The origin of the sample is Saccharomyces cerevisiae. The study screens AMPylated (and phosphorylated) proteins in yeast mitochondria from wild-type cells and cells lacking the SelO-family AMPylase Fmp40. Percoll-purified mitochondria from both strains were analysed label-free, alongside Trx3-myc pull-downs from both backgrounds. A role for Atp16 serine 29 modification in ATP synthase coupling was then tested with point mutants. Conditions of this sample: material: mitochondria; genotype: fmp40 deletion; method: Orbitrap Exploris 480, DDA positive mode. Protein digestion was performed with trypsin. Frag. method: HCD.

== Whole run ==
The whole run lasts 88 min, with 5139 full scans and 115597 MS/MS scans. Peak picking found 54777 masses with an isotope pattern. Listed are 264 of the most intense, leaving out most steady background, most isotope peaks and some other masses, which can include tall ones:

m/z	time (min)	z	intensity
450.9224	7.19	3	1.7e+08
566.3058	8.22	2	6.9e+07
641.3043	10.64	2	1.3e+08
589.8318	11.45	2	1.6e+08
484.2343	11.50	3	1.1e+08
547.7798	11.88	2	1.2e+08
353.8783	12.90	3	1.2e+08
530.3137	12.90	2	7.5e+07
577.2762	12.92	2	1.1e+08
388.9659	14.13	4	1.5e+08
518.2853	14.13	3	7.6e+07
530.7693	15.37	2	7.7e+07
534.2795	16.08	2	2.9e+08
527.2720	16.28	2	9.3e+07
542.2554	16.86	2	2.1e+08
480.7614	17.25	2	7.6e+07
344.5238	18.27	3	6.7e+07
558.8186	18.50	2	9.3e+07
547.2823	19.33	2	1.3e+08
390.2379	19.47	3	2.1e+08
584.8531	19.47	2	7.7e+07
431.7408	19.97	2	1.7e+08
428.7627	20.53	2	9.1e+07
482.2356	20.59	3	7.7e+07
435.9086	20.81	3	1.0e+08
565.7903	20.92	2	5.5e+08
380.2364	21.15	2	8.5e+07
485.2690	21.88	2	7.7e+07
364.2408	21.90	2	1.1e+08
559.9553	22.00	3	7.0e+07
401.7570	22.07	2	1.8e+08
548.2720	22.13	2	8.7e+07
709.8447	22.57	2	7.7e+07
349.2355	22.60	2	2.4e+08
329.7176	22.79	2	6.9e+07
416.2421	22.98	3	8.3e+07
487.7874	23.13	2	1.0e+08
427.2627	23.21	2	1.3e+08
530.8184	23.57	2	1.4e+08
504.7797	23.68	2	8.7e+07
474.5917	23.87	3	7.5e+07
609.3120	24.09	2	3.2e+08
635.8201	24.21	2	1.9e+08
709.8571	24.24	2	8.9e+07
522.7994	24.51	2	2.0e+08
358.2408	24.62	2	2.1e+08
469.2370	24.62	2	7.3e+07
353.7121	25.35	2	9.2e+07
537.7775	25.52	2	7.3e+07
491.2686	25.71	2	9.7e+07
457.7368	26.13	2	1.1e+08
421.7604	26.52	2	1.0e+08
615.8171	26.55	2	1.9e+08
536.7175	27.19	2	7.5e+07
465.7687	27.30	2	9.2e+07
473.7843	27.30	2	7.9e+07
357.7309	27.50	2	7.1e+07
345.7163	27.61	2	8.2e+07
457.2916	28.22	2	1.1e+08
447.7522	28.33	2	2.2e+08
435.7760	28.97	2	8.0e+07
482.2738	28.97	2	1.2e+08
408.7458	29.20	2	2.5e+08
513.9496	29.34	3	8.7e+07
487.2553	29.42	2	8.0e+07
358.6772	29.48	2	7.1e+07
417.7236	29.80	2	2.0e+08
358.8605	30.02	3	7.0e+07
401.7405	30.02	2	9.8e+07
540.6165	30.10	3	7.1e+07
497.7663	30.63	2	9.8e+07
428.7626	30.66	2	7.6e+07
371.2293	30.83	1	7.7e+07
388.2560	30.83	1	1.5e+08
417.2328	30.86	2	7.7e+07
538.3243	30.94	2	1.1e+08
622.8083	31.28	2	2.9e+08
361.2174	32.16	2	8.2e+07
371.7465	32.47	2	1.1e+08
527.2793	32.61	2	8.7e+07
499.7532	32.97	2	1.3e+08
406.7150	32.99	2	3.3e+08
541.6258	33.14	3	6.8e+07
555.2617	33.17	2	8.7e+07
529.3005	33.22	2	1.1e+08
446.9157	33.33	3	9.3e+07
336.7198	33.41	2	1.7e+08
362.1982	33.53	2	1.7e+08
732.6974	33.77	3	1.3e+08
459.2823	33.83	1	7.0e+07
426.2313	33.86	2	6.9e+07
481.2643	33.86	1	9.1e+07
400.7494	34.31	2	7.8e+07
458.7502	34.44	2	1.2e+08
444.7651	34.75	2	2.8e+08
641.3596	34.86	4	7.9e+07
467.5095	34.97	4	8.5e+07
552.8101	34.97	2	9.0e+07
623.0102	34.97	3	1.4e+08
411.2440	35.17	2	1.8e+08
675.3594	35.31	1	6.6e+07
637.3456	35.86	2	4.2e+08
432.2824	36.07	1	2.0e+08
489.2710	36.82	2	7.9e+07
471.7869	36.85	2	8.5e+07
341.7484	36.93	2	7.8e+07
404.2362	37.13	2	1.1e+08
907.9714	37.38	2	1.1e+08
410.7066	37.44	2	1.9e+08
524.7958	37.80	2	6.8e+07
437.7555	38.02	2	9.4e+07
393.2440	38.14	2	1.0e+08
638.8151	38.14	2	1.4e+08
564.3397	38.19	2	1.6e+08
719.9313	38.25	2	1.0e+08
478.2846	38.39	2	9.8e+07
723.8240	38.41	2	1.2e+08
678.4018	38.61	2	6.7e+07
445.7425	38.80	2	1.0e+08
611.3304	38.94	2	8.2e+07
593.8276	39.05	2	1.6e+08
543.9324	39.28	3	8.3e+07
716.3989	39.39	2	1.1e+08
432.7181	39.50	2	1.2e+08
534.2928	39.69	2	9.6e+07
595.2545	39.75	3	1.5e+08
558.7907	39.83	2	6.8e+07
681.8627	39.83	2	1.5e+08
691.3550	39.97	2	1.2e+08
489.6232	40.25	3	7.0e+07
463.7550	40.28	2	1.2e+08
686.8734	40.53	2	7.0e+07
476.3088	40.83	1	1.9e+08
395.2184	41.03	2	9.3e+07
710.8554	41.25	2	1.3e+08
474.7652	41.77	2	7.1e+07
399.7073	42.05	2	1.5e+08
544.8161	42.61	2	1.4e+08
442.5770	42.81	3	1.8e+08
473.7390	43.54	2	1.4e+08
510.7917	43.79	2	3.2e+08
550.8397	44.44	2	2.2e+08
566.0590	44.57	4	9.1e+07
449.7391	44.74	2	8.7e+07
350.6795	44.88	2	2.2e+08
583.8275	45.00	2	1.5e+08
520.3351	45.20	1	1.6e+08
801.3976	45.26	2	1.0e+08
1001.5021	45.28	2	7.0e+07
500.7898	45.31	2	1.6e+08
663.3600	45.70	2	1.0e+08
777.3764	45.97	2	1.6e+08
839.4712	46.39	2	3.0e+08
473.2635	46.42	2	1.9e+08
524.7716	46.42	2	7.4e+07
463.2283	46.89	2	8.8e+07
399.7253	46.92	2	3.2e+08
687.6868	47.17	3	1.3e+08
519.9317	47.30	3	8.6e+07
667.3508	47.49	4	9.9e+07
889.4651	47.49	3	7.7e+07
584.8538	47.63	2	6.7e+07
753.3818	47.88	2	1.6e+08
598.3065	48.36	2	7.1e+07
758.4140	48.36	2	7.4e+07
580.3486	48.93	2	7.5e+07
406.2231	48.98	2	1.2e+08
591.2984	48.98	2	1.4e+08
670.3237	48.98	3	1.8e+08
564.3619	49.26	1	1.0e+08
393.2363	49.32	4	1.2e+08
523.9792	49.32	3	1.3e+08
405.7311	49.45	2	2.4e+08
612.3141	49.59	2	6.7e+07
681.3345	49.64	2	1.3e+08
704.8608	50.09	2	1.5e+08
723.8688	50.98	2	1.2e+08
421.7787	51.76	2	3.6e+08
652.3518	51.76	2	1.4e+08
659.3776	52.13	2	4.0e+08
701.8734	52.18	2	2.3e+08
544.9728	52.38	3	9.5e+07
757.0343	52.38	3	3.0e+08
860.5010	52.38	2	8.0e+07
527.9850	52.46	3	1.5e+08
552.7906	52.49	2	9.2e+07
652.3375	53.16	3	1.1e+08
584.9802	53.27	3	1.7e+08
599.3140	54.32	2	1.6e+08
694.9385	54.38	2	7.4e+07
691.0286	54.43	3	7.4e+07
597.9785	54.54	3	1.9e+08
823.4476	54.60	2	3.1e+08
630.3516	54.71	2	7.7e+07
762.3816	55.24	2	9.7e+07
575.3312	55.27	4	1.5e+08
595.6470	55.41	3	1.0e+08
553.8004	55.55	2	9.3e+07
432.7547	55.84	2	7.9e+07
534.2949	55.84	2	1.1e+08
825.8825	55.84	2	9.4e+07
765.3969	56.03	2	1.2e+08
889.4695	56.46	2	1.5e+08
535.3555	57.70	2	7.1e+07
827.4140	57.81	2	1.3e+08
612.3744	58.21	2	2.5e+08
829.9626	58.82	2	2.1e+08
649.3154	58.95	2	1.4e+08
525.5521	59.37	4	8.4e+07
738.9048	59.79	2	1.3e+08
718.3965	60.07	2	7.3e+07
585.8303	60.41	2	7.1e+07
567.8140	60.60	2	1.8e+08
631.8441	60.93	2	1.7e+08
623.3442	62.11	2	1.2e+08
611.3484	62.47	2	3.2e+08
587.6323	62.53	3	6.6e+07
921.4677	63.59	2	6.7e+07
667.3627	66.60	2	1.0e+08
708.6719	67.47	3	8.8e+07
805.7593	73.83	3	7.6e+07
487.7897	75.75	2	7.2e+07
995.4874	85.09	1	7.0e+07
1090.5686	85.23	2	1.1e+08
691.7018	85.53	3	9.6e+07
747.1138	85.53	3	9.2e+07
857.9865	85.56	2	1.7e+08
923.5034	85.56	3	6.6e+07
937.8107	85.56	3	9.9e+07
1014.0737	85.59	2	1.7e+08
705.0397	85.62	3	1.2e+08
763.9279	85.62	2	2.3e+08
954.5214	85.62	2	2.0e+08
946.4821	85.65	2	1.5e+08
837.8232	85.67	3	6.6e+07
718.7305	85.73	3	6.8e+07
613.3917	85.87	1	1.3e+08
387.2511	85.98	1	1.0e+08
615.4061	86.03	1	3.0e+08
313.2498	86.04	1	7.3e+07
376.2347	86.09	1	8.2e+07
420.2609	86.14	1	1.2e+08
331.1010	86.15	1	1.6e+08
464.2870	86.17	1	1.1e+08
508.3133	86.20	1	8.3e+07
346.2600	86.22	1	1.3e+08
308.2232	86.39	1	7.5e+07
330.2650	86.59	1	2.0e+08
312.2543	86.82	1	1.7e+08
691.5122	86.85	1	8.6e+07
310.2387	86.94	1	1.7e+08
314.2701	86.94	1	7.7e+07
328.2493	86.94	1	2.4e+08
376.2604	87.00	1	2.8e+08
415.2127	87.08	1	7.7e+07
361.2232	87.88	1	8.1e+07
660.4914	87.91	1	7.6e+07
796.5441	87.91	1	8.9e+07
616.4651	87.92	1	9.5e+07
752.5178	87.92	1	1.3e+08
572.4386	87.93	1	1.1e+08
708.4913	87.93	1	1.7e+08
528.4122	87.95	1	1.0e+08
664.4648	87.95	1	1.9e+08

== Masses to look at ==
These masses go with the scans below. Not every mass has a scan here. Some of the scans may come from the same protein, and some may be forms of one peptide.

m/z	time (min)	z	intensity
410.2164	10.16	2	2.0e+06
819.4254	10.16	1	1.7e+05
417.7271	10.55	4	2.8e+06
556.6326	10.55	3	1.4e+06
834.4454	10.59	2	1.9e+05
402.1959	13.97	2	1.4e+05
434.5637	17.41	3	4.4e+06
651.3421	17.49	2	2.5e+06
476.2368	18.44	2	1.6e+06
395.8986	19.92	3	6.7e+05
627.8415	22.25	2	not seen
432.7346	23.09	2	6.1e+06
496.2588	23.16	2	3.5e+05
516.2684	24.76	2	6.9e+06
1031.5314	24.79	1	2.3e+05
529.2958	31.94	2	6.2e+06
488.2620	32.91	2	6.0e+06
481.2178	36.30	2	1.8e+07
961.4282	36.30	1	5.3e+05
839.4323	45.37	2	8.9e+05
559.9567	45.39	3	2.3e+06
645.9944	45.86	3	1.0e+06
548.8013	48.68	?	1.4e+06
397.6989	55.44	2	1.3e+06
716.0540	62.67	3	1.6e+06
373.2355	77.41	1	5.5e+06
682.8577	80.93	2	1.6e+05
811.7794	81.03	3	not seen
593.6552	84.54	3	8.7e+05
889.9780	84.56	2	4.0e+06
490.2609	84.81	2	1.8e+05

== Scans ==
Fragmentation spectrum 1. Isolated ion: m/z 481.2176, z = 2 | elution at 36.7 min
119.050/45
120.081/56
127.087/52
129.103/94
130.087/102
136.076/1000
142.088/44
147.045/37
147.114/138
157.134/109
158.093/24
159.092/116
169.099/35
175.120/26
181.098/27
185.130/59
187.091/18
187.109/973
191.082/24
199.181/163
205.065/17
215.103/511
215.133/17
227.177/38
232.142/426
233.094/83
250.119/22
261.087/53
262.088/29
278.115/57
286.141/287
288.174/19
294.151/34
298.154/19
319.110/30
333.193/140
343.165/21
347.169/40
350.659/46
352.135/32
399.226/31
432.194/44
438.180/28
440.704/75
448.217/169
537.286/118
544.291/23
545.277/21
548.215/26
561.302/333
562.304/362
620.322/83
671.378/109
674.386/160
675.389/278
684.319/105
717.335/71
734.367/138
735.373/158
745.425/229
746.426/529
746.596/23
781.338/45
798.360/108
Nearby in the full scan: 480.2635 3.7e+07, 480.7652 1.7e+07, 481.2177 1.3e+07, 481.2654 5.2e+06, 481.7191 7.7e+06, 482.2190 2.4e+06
Peak annotations: y1+ = 147.114, y2+ = 333.193, y4+ = 537.286, y5+ = 684.319, y6+ = 798.360, b2+ = 278.115, y1-H2O+ = 129.103, y1-NH3+ = 130.087, y5-CH4SO+ = 620.322, y6-CH4SO+ = 734.367, y6-NH3+ = 781.338, b2-NH3+ = 261.087, a2+ = 250.119, internal-NM(+15.99)G = 319.110, internal-M(+15.99)GF = 352.135, immonium F = 120.081, immonium Y = 136.076, immonium W = 159.092
ID: YNM(+15.99)GFWK, highly likely, 85%

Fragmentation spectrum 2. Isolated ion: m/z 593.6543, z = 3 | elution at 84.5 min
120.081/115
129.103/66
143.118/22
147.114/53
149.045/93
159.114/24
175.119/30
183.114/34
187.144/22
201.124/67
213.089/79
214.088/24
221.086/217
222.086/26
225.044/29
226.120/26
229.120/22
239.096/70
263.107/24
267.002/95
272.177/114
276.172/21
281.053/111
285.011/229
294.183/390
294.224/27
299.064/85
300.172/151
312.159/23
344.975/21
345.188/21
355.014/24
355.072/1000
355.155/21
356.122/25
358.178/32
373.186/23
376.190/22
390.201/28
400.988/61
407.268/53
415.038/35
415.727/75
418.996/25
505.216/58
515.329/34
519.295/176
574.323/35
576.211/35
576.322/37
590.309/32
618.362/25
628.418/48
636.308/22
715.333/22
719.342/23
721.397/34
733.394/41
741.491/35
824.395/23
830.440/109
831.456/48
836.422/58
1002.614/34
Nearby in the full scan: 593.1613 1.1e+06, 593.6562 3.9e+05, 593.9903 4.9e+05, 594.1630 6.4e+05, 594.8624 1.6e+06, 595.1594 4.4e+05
Peak annotations: y1+ = 147.114, y2+ = 294.183, y3++ = 183.114, y5+ = 519.295, y6+ = 618.362, y7+ = 733.394, y8+ = 830.440, y8++ = 415.727, b2+ = 229.120, b3+ = 376.190, b5+ = 636.308, b7+ = 836.422, y1-H2O+ = 129.103, y2-H2O+ = 276.172, b3-H2O+ = 358.178, b4-H2O+ = 505.216, a2+ = 201.124, internal-PGA = 226.120, internal-PDV = 312.159, internal-PGAF = 373.186, immonium F = 120.081
ID: EVFM(+15.99)LVTLPDVPGAFK, almost certain, 99%

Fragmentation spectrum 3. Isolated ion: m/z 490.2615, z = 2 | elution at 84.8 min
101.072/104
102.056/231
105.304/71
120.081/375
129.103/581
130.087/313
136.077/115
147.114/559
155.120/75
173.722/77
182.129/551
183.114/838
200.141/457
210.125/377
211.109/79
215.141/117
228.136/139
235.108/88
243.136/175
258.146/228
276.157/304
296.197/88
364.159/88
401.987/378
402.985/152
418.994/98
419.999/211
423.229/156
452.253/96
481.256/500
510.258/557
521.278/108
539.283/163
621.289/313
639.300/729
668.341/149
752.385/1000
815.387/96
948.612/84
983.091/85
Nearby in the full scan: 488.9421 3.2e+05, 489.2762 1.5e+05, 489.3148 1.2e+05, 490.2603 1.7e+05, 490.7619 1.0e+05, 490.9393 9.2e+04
Peak annotations: y1+ = 147.114, y2+ = 276.157, y3+ = 423.229, y4+ = 510.258, y5+ = 639.300, y6+ = 752.385, b2+ = 228.136, y1-H2O+ = 129.103, y1-NH3+ = 130.087, y2-H2O+ = 258.146, y5-H2O+ = 621.289, b2-H2O+ = 210.125, b2-NH3+ = 211.109, b4-H2O+ = 452.253, b5-H2O+ = 539.283, b7-H2O+ = 815.387, a1+ = 101.072, a2+ = 200.141, parent-H2O++ = 481.256, internal-IE-CO = 215.141, internal-SF = 235.108, internal-IE = 243.136, immonium E = 102.056, immonium F = 120.081
ID: QVIESFEK, almost certain, 99%

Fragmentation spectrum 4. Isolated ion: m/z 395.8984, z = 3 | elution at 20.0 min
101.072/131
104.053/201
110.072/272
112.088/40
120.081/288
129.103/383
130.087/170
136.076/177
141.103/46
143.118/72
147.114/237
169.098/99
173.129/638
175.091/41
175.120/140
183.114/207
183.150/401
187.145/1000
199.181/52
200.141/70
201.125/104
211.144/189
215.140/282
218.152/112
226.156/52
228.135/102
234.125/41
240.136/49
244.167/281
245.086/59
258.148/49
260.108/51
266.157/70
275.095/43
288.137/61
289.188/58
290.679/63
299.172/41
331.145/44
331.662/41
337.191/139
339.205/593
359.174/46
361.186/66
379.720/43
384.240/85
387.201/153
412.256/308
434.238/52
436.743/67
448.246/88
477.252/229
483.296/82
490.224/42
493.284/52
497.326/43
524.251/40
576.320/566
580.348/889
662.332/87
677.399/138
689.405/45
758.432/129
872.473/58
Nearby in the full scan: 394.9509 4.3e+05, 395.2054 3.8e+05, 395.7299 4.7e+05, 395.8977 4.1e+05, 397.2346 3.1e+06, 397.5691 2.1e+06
Peak annotations: y1+ = 147.114, y4+ = 483.296, y6+ = 758.432, y6++ = 379.720, y7+ = 872.473, y7++ = 436.743, y8++ = 493.284, b2+ = 201.125, y1-H2O+ = 129.103, y1-NH3+ = 130.087, b2-H2O+ = 183.114, a2+ = 173.129, immonium Q = 101.072, immonium H = 110.072, immonium F = 120.081
ID: SLLNFQAHKK, almost certain, 98%
Probably co-isolated: TLVGMAAK, 2+, precursor 395.73. Ions: b2+ = 215.140, y2+ = 218.152, y3+ = 289.188, y5+ = 477.252, y6+ = 576.320, y7+ = 689.405

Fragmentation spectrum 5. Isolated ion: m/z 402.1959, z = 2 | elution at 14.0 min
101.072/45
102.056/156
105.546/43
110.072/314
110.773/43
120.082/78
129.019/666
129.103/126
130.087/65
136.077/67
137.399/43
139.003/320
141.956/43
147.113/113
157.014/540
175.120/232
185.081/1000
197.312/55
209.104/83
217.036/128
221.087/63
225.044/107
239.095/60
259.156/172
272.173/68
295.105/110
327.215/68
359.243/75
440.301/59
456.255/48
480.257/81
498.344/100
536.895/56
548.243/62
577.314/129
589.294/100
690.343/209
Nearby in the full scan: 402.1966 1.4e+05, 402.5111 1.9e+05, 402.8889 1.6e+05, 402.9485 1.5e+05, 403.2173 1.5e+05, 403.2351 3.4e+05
Peak annotations: -
ID: unknown

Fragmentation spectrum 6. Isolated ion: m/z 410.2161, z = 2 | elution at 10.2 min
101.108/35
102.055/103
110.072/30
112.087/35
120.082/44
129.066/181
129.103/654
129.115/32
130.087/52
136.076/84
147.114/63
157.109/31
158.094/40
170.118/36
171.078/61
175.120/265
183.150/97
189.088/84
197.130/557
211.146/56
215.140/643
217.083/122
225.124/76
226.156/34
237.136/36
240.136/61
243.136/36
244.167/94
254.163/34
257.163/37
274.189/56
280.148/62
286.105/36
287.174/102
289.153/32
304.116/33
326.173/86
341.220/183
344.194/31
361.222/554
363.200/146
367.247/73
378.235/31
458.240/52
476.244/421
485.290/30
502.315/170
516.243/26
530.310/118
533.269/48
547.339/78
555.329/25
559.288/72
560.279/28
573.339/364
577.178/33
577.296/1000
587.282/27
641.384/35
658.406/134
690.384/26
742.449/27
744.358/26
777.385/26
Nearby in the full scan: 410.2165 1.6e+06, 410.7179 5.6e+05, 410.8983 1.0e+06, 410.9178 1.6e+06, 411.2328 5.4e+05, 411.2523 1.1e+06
Peak annotations: y1+ = 175.120, y2+ = 274.189, y3+ = 361.222, y5+ = 577.296, y5++ = 289.153, y6+ = 690.384, b2+ = 243.136, y1-H2O+ = 157.109, y1-NH3+ = 158.094, y2-NH3+ = 257.163, y3-NH3+ = 344.194, y4-H2O+ = 458.240, y5-H2O+ = 559.288, y5-H2O++ = 280.148, b2-H2O+ = 225.124, b3-H2O+ = 326.173, a1+ = 102.055, a2+ = 215.140, internal-TD-CO = 189.088, internal-TD = 217.083, internal-TDS-H2O = 286.105, internal-TDS = 304.116, immonium R-NH3 = 112.087, immonium R = 129.115
ID: EITDSVR, almost certain, 99%
Probably co-isolated: RPIYKPLTSR, 3+, precursor 410.92. Ions: b2+ = 254.163, y3+ = 363.200, b3+ = 367.247, b4+ = 530.310, y5+ = 573.339, b5+ = 658.406

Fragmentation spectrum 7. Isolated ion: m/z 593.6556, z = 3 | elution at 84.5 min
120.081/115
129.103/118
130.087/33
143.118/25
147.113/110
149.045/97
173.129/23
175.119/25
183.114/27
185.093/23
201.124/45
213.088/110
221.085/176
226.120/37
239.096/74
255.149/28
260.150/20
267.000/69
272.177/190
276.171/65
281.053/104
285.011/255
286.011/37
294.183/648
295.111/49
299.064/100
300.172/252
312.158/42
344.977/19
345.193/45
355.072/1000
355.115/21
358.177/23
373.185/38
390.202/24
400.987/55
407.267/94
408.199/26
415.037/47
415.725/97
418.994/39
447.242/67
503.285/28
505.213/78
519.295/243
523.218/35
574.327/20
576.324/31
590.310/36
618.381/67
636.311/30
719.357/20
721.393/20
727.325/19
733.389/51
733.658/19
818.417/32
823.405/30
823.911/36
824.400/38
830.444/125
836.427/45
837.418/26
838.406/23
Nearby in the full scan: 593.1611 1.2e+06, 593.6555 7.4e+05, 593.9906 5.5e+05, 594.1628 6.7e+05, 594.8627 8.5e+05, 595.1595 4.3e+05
The same precursor as scan 2 and at about the same time. The peaks in common include scan 2's b7+, y1+, y2+, y3++, y5+, y7+, y8+ and y8++.
Peak annotations: y1+ = 147.113, y2+ = 294.183, y3++ = 183.114, y5+ = 519.295, y5++ = 260.150, y7+ = 733.389, y8+ = 830.444, y8++ = 415.725, b5+ = 636.311, b7+ = 836.427, y1-H2O+ = 129.103, y1-NH3+ = 130.087, y2-H2O+ = 276.171, b3-H2O+ = 358.177, b4-H2O+ = 505.213, b7-H2O+ = 818.417, a2+ = 201.124, internal-PGA = 226.120, internal-PDV = 312.158, internal-FM(+15.99)L = 408.199, immonium F = 120.081
ID: EVFM(+15.99)LVTLPDVPGAFK, almost certain, 99%

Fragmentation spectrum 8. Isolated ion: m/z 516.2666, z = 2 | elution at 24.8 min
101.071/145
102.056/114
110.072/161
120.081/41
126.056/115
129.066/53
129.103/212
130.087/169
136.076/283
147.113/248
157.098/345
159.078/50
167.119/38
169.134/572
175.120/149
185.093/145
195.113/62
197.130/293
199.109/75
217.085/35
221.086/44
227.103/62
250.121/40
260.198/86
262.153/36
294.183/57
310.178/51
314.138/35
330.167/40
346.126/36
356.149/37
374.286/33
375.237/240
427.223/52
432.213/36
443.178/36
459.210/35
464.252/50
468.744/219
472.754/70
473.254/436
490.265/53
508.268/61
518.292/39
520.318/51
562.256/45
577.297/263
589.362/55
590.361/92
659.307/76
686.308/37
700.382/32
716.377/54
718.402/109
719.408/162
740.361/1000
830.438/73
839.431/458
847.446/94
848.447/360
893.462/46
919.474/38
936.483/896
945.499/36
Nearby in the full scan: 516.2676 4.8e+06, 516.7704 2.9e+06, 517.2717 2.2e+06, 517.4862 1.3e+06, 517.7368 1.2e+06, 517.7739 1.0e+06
Peak annotations: y1+ = 147.113, y2+ = 260.198, y5+ = 589.362, y6+ = 718.402, y7+ = 847.446, y8++ = 472.754, b2+ = 185.093, b3+ = 314.138, b4+ = 443.178, y1-H2O+ = 129.103, y1-NH3+ = 130.087, y6-H2O+ = 700.382, a2+ = 157.098, immonium E = 102.056
ID: SPEESELLK, almost certain, 99%

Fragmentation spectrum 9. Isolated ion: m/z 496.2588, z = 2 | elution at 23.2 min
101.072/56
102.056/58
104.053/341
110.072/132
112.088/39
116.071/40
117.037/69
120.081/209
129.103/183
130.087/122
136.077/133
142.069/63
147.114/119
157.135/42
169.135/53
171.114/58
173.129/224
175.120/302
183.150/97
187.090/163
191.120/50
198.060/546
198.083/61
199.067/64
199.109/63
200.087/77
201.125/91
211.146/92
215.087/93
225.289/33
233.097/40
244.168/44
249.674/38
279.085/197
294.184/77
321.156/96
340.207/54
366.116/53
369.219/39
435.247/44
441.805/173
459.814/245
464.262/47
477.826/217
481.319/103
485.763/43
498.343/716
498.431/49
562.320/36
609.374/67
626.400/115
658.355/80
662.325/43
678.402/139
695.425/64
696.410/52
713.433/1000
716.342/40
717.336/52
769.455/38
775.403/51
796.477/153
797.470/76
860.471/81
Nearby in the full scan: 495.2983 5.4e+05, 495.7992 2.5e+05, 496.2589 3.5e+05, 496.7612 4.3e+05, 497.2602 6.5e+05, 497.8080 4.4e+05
Peak annotations: y1+ = 175.120, y4+ = 498.343, y4++ = 249.674, y5+ = 626.400, y6+ = 713.433, y7+ = 860.471, b2+ = 279.085, b3+ = 366.116, y4-NH3+ = 481.319, y5-NH3+ = 609.374, y6-H2O+ = 695.425, y6-NH3+ = 696.410, b2-CH4SO+ = 215.087, parent-CH4SO++ = 464.262, immonium Q = 101.072, immonium M = 104.053, immonium R-NH3 = 112.088
ID: MM(+15.99)SQPLLR, highly likely, 95%

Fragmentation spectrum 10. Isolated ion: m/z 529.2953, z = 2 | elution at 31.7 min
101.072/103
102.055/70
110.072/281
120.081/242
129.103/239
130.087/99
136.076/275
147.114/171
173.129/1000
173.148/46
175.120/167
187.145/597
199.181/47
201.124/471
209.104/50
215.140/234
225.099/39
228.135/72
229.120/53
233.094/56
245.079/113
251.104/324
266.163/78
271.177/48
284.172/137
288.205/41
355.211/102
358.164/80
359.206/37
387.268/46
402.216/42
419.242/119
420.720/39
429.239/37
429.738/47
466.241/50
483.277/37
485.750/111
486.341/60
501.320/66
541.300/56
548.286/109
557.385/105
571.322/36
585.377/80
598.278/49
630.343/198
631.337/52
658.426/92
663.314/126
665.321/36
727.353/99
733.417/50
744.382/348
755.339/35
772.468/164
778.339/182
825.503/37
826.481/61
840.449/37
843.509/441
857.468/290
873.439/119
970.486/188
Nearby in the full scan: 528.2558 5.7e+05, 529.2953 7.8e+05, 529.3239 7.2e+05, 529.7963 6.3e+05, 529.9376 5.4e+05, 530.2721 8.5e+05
Compared with scan 4, the neutral mass is about 128.10 Da lighter. Shared peaks include scan 4's b2+ and y1+. Shifted by that mass, divided by the ion's charge: scan 4's y6+ to 630.343 (y5+ here), y7+ to 744.382 (y6+ here), y8++ to 429.239 (y7++ here).
Peak annotations: y1+ = 147.114, y2+ = 284.172, y3+ = 355.211, y5+ = 630.343, y6+ = 744.382, y7+ = 857.468, y7++ = 429.239, b2+ = 201.124, y1-H2O+ = 129.103, y1-NH3+ = 130.087, y2-H2O+ = 266.163, y4-NH3+ = 466.241, y6-NH3+ = 727.353, y7-NH3+ = 840.449, y7-NH3++ = 420.720, a2+ = 173.129, internal-AH = 209.104, internal-LN = 228.135, immonium Q = 101.072, immonium H = 110.072, immonium F = 120.081
ID: SLLNFQAHK, almost certain, 99%
Probably co-isolated: DYDDEPFR, 2+, precursor 528.72. Ions: y1+ = 175.120, y3+ = 419.242, y4+ = 548.286, y5+ = 663.314, y6+ = 778.339

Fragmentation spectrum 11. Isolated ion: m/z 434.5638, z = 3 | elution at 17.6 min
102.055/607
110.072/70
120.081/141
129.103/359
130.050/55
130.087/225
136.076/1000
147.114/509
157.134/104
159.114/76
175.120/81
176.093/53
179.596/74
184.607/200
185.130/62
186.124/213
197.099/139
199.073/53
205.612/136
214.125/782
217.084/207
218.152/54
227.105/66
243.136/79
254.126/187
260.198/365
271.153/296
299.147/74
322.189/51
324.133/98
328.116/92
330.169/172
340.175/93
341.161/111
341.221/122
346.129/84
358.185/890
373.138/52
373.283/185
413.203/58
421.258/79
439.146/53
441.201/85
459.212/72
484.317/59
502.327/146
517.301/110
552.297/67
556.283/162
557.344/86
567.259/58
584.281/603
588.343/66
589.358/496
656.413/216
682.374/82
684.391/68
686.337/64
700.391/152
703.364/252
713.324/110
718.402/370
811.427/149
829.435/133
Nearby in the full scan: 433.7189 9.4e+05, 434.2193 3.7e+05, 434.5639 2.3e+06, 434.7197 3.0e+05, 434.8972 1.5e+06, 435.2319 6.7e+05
Compared with scan 8, the neutral mass is about 270.15 Da heavier. Shared peaks include scan 8's y1+, y2+, y5+ and y6+. Moved by the same mass: scan 8's b3+ to 584.281 (b5+ here), b4+ to 713.324 (b6+ here).
Peak annotations: y1+ = 147.114, y2+ = 260.198, y3+ = 373.283, y4+ = 502.327, y5+ = 589.358, y6+ = 718.402, b2+ = 271.153, b3+ = 358.185, b3++ = 179.596, b5+ = 584.281, b6+ = 713.324, y1-H2O+ = 129.103, y1-NH3+ = 130.087, y4-H2O+ = 484.317, y6-H2O+ = 700.391, y7-H2O+ = 829.435, b2-NH3+ = 254.126, b3-H2O+ = 340.175, b3-NH3+ = 341.161, b5-NH3+ = 567.259, a5+ = 556.283, internal-ES-H2O = 199.073, internal-ES = 217.084, internal-PE = 227.105, internal-EL = 243.136, internal-EES-H2O = 328.116, internal-SEL = 330.169, internal-EES = 346.129, internal-ESEL = 459.212, immonium E = 102.055
ID: NRSPEESELLK, almost certain, 99%

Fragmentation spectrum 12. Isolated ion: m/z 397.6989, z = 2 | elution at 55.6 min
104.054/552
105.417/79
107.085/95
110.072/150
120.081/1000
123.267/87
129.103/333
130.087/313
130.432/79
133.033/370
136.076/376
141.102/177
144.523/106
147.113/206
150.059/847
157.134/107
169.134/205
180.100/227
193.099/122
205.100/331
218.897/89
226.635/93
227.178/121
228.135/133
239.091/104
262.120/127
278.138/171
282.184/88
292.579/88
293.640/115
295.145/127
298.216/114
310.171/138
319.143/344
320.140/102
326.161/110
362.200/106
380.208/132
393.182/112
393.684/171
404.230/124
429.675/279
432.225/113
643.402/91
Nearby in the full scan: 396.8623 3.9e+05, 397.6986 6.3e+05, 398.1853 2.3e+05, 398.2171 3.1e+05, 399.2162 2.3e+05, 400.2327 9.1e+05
Peak annotations: y1+ = 150.059, b2+ = 205.100, b3+ = 319.143, b4+ = 432.225, a4+ = 404.230, immonium M = 104.054, immonium F = 120.081
ID: FGNLNVM, more likely than not, 80%

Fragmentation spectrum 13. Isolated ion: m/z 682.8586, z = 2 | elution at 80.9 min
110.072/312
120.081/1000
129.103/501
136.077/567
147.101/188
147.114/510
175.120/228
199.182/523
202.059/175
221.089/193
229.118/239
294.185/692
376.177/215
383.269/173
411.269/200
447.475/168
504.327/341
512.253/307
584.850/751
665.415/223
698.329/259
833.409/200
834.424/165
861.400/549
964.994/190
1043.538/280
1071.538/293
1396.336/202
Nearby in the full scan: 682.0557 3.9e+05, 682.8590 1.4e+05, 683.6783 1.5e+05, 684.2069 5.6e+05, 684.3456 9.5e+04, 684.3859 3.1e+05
Peak annotations: -
ID: unknown

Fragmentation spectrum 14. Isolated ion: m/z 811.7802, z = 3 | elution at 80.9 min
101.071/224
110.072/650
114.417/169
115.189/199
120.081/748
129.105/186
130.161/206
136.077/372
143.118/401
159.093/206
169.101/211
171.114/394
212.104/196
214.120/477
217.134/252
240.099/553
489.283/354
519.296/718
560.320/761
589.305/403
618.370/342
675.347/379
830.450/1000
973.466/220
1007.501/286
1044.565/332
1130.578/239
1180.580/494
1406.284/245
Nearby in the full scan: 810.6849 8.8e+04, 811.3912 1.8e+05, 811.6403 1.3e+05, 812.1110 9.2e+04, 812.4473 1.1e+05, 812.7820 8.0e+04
Against scan 2, this peptide measures about 654.38 Da heavier. Recurring here: scan 2's y5+, y6+ and y8+.
Peak annotations: y5+ = 519.296, y6+ = 618.370, y8+ = 830.450, y10+ = 1044.565, b2+ = 171.114, b11++ = 589.305, y1-H2O+ = 129.105, a2+ = 143.118, immonium F = 120.081
ID: AVLGEGKEVFM(+15.99)LVTLPDVPGAFK, highly likely, 90%

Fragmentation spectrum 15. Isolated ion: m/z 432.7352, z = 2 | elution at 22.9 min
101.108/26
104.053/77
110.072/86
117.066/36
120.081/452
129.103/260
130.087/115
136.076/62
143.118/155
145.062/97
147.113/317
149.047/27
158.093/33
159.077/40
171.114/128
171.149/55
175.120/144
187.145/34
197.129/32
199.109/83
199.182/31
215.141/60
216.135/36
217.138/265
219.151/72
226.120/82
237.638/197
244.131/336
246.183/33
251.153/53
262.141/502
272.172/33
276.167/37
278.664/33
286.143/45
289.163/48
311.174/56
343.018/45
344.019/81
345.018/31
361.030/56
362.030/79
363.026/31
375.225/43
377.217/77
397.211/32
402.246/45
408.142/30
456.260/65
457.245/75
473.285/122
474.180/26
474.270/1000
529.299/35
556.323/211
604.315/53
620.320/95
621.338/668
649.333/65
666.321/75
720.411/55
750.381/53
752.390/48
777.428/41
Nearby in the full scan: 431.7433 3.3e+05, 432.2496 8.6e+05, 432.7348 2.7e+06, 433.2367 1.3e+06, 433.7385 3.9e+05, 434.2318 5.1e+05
Peak annotations: y1+ = 175.120, y2+ = 276.167, y3+ = 377.217, y4+ = 474.270, y4++ = 237.638, y5+ = 621.338, y5++ = 311.174, y6+ = 720.411, y7+ = 777.428, b2+ = 145.062, b3+ = 244.131, y1-NH3+ = 158.093, y4-H2O+ = 456.260, y4-NH3+ = 457.245, y5-NH3+ = 604.315, b3-H2O+ = 226.120, a2+ = 117.066, a3+ = 216.135, internal-PT-CO = 171.114, internal-PT = 199.109, immonium F = 120.081
ID: SGVFPTTR, almost certain, 99%

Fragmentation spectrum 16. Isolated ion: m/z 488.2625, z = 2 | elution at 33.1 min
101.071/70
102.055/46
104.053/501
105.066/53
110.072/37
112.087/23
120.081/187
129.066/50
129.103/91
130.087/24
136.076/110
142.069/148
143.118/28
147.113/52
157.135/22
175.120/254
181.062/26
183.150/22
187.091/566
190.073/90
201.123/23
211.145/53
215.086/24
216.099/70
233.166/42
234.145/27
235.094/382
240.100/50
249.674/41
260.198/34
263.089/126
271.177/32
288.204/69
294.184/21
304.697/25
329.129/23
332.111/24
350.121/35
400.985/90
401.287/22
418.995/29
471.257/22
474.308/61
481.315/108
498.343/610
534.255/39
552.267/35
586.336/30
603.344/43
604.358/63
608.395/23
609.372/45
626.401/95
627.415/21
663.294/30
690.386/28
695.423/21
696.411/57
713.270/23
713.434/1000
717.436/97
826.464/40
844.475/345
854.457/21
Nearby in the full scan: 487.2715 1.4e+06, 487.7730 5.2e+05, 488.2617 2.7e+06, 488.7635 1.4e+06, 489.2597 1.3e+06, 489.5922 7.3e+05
Relative to scan 9, the neutral mass is about 15.99 Da lighter. Recurring here: that scan's y1+, y4+, y4++, y5+ and y6+. Moved by the same mass: that scan's b2+ to 263.089, b3+ to 350.121, y7+ to 844.475.
Peak annotations: y1+ = 175.120, y2+ = 288.204, y3+ = 401.287, y4+ = 498.343, y4++ = 249.674, y5+ = 626.401, y6+ = 713.434, y7+ = 844.475, b2+ = 263.089, b3+ = 350.121, y2-NH3+ = 271.177, y4-NH3+ = 481.315, y5-NH3+ = 609.372, y6-H2O+ = 695.423, y6-NH3+ = 696.411, y7-H2O+ = 826.464, b3-H2O+ = 332.111, a2+ = 235.094, internal-PL-CO = 183.150, internal-PL = 211.145, internal-SQ = 216.099, immonium Q = 101.071, immonium M = 104.053, immonium R-NH3 = 112.087
ID: MMSQPLLR, almost certain, 99%

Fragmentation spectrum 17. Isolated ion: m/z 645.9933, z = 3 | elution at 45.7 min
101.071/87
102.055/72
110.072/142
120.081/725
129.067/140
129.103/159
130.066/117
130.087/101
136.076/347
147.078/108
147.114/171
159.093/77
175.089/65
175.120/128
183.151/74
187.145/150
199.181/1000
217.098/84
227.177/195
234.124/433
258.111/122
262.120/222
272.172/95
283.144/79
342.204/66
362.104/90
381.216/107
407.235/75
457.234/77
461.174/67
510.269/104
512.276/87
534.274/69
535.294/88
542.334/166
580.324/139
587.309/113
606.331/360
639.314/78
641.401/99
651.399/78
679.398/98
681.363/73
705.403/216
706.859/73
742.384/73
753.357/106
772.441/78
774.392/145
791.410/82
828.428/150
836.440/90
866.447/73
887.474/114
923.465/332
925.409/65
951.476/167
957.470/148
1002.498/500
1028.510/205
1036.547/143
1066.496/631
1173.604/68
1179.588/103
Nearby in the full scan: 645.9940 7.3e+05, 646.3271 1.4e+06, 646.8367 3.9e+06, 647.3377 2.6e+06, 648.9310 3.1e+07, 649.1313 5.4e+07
Peak annotations: y1+ = 175.120, y4+ = 510.269, y5+ = 639.314, y6+ = 753.357, y7+ = 866.447, y8+ = 923.465, y9+ = 1036.547, y10+ = 1173.604, y10++ = 587.309, y13++ = 774.392, b3-H2O+ = 258.111, a2+ = 147.078, immonium E = 102.055, immonium H = 110.072, immonium Y = 136.076
ID: SSTLM(+15.99)LNHLGLNEYATR, almost certain, 99%

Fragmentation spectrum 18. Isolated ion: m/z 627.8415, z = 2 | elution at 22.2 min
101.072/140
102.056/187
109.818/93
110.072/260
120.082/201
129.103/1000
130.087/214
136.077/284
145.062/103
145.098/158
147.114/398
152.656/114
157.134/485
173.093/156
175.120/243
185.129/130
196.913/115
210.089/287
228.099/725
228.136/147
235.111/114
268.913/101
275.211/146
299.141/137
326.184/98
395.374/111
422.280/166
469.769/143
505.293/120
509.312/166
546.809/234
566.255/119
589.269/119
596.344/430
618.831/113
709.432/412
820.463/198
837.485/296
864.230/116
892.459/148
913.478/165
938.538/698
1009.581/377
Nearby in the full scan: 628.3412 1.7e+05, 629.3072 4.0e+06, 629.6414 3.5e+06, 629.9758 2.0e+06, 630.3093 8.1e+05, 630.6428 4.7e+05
Peak annotations: y1+ = 147.114, y2+ = 275.211, y3+ = 422.280, y4+ = 509.312, y5+ = 596.344, y6+ = 709.432, y7+ = 837.485, y8+ = 938.538, y8++ = 469.769, y9+ = 1009.581, y9++ = 505.293, b2+ = 145.062, y1-H2O+ = 129.103, y1-NH3+ = 130.087, y7-NH3+ = 820.463, y10-H2O++ = 546.809, b3-H2O+ = 228.099, b4-H2O+ = 299.141, parent-H2O++ = 618.831, internal-TA-CO = 145.098, internal-TA = 173.093, internal-SF = 235.111, immonium Q = 101.072, immonium F = 120.082
ID: GSTATQLSSFKK, almost certain, 99%

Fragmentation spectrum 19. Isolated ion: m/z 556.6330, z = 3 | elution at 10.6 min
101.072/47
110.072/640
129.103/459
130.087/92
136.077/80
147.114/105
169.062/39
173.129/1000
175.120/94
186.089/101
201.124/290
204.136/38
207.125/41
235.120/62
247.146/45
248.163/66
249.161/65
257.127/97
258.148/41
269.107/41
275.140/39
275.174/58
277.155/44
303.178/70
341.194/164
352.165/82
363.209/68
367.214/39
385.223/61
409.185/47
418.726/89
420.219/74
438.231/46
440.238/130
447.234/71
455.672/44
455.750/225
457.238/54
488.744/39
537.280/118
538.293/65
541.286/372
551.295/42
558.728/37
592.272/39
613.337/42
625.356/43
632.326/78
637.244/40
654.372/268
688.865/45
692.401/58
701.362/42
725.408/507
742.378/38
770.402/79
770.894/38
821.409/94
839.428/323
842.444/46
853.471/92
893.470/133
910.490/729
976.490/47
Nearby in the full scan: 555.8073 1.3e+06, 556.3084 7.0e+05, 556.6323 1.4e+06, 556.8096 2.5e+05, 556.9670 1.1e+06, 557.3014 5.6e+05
Peak annotations: y1+ = 147.114, y2+ = 248.163, y3+ = 385.223, y5+ = 613.337, y6+ = 742.378, y7+ = 839.428, y7++ = 420.219, y8+ = 976.490, y8++ = 488.744, y9++ = 538.293, y11++ = 632.326, y12++ = 688.865, y13++ = 770.402, b6+ = 692.401, y1-H2O+ = 129.103, y1-NH3+ = 130.087, y3-H2O+ = 367.214, y7-H2O+ = 821.409, b2-NH3+ = 275.140, immonium H = 110.072, immonium Y = 136.077
ID: KYISTVHPEIDHTK, almost certain, 99%

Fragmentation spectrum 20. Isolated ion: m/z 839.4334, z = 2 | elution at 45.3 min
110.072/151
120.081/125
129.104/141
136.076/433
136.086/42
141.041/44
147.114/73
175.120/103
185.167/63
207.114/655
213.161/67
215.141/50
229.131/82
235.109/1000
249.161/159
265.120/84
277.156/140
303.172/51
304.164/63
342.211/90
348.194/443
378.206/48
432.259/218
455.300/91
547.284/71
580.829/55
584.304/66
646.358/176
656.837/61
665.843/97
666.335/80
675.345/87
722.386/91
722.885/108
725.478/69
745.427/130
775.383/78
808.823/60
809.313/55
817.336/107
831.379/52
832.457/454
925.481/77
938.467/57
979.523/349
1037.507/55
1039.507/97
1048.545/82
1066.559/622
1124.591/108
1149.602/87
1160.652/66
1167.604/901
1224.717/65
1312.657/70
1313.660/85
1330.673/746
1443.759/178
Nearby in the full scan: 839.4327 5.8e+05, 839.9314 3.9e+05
Peak annotations: y1+ = 147.114, y3+ = 432.259, y4+ = 547.284, y5+ = 646.358, y6+ = 745.427, y7+ = 832.457, y8+ = 979.523, y9+ = 1066.559, y10+ = 1167.604, y10++ = 584.304, y11+ = 1330.673, y11++ = 665.843, y12+ = 1443.759, y12++ = 722.386, b2+ = 235.109, b3+ = 348.194, y1-H2O+ = 129.104, y9-H2O+ = 1048.545, y10-H2O+ = 1149.602, y11-H2O+ = 1312.657, y11-NH3+ = 1313.660, y11-H2O++ = 656.837, a2+ = 207.114, internal-YI-CO = 249.161, internal-YT = 265.120, internal-YI = 277.156, internal-IYT = 378.206, immonium F = 120.081, immonium Y = 136.076, y12++ iso1 = 722.885
ID: AYIYTSFSVVDREK, almost certain, 99%

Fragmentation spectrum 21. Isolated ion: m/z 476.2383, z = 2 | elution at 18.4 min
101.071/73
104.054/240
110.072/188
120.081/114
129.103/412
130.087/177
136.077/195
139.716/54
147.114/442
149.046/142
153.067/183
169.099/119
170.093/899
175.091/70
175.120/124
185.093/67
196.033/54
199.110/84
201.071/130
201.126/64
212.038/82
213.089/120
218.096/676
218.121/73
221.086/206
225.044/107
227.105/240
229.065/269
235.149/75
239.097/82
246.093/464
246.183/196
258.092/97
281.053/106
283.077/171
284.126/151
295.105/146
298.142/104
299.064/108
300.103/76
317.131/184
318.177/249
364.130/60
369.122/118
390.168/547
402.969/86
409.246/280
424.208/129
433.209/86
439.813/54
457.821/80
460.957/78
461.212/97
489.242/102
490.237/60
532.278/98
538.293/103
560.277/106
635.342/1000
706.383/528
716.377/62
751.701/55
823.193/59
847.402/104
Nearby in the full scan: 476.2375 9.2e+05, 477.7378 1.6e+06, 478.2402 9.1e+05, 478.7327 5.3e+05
Peak annotations: y1+ = 147.114, y2+ = 246.183, y3+ = 409.246, y4+ = 538.293, y5+ = 635.342, y5++ = 318.177, y6+ = 706.383, b2+ = 246.093, b3+ = 317.131, y1-H2O+ = 129.103, y1-NH3+ = 130.087, b2-NH3+ = 229.065, b3-NH3+ = 300.103, a2+ = 218.096, internal-AP = 169.099, internal-PE-CO = 199.110, internal-PE = 227.105, internal-APE = 298.142, internal-PEY = 390.168, immonium M = 104.054, immonium Y = 136.077
ID: NMAPEYVK, almost certain, 99%

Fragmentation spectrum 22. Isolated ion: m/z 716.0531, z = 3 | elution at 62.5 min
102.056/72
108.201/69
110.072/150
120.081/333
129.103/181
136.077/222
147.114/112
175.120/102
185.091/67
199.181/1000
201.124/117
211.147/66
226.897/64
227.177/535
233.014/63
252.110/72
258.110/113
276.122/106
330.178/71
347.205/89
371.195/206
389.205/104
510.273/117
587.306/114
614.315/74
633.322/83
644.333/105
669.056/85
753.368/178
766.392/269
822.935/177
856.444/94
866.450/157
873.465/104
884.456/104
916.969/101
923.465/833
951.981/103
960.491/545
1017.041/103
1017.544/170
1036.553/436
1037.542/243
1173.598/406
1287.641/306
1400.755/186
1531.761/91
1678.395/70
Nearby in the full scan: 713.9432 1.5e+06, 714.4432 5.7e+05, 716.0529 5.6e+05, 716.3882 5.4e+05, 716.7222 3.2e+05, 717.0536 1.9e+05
Against scan 17, this peptide measures about 210.18 Da heavier. The peaks in common include scan 17's y1+, y4+, y6+, y7+, y8+, y9+, y10+ and y10++.
Peak annotations: y1+ = 175.120, y3+ = 347.205, y4+ = 510.273, y6+ = 753.368, y7+ = 866.450, y8+ = 923.465, y9+ = 1036.553, y10+ = 1173.598, y10++ = 587.306, y11+ = 1287.641, y11++ = 644.333, y12+ = 1400.755, y13+ = 1531.761, y13++ = 766.392, y14++ = 822.935, y15++ = 873.465, y16++ = 916.969, y17++ = 960.491, y18++ = 1017.041, b2+ = 227.177, y3-NH3+ = 330.178, y17-NH3++ = 951.981, a2+ = 199.181, internal-LS = 201.124, internal-NH = 252.110, internal-SST-H2O = 258.110, internal-SST = 276.122, internal-LSST = 389.205, immonium E = 102.056, immonium H = 110.072, immonium Y = 136.077, y18++ iso1 = 1017.544
ID: ILSSTLMLNHLGLNEYATR, almost certain, 99%

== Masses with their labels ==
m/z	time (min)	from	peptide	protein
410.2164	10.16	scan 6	EITDSVR	IDH1
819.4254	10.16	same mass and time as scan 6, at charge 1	EITDSVR	IDH1
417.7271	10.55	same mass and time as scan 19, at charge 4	KYISTVHPEIDHTK	ILV1
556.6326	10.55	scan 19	KYISTVHPEIDHTK	ILV1
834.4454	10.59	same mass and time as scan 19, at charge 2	KYISTVHPEIDHTK	ILV1
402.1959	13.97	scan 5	not assigned	-
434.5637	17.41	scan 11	NRSPEESELLK	PET123
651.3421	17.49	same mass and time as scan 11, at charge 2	NRSPEESELLK	PET123
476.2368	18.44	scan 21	NMAPEYVK	PDI1
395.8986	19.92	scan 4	SLLNFQAHKK	PET123
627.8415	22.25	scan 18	GSTATQLSSFKK	ATP7
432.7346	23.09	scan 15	SGVFPTTR	PET123
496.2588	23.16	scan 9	MM(+15.99)SQPLLR	PET123
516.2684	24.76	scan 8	SPEESELLK	PET123
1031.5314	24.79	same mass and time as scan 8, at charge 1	SPEESELLK	PET123
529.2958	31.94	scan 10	SLLNFQAHK	PET123
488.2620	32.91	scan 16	MMSQPLLR	PET123
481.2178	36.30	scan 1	YNM(+15.99)GFWK	-
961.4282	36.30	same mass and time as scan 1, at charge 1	YNM(+15.99)GFWK	-
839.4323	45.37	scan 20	AYIYTSFSVVDREK	ILV1
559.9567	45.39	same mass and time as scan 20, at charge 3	AYIYTSFSVVDREK	ILV1
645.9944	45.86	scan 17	SSTLM(+15.99)LNHLGLNEYATR	IDH1
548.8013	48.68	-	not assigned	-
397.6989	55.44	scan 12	FGNLNVM (uncertain)	ATP7, if the peptide is right
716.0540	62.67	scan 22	ILSSTLMLNHLGLNEYATR	IDH1
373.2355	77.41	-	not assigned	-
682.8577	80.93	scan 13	not assigned	-
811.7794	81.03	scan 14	AVLGEGKEVFM(+15.99)LVTLPDVPGAFK	ILV1
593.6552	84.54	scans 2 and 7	EVFM(+15.99)LVTLPDVPGAFK	ILV1
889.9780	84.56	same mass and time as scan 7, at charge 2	EVFM(+15.99)LVTLPDVPGAFK	ILV1
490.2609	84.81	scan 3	QVIESFEK	ATP7

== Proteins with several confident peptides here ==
- Scans 2, 7, 14, 19 and 20: 4 peptides of Threonine dehydratase, mitochondrial (ILV1, P00927). These scans cover residues 348-361, 385-407 and 439-452 of its 576 residues.
- Scans 3 and 18: 2 peptides of ATP synthase subunit d, mitochondrial (ATP7, P30902). These scans cover residues 24-35 and 91-98 of its 174 residues. Scan 12 may belong here too.
- Scans 4, 8, 9, 10, 11, 15 and 16: 6 peptides of Small ribosomal subunit protein mS26 (PET123, P17558). These scans cover residues 12-19, 159-177 and 185-194 of its 318 residues.
- Scans 6, 17 and 22: 3 peptides of Isocitrate dehydrogenase [NAD] subunit 1, mitochondrial (IDH1, P28834). These scans cover residues 42-48 and 303-321 of its 360 residues.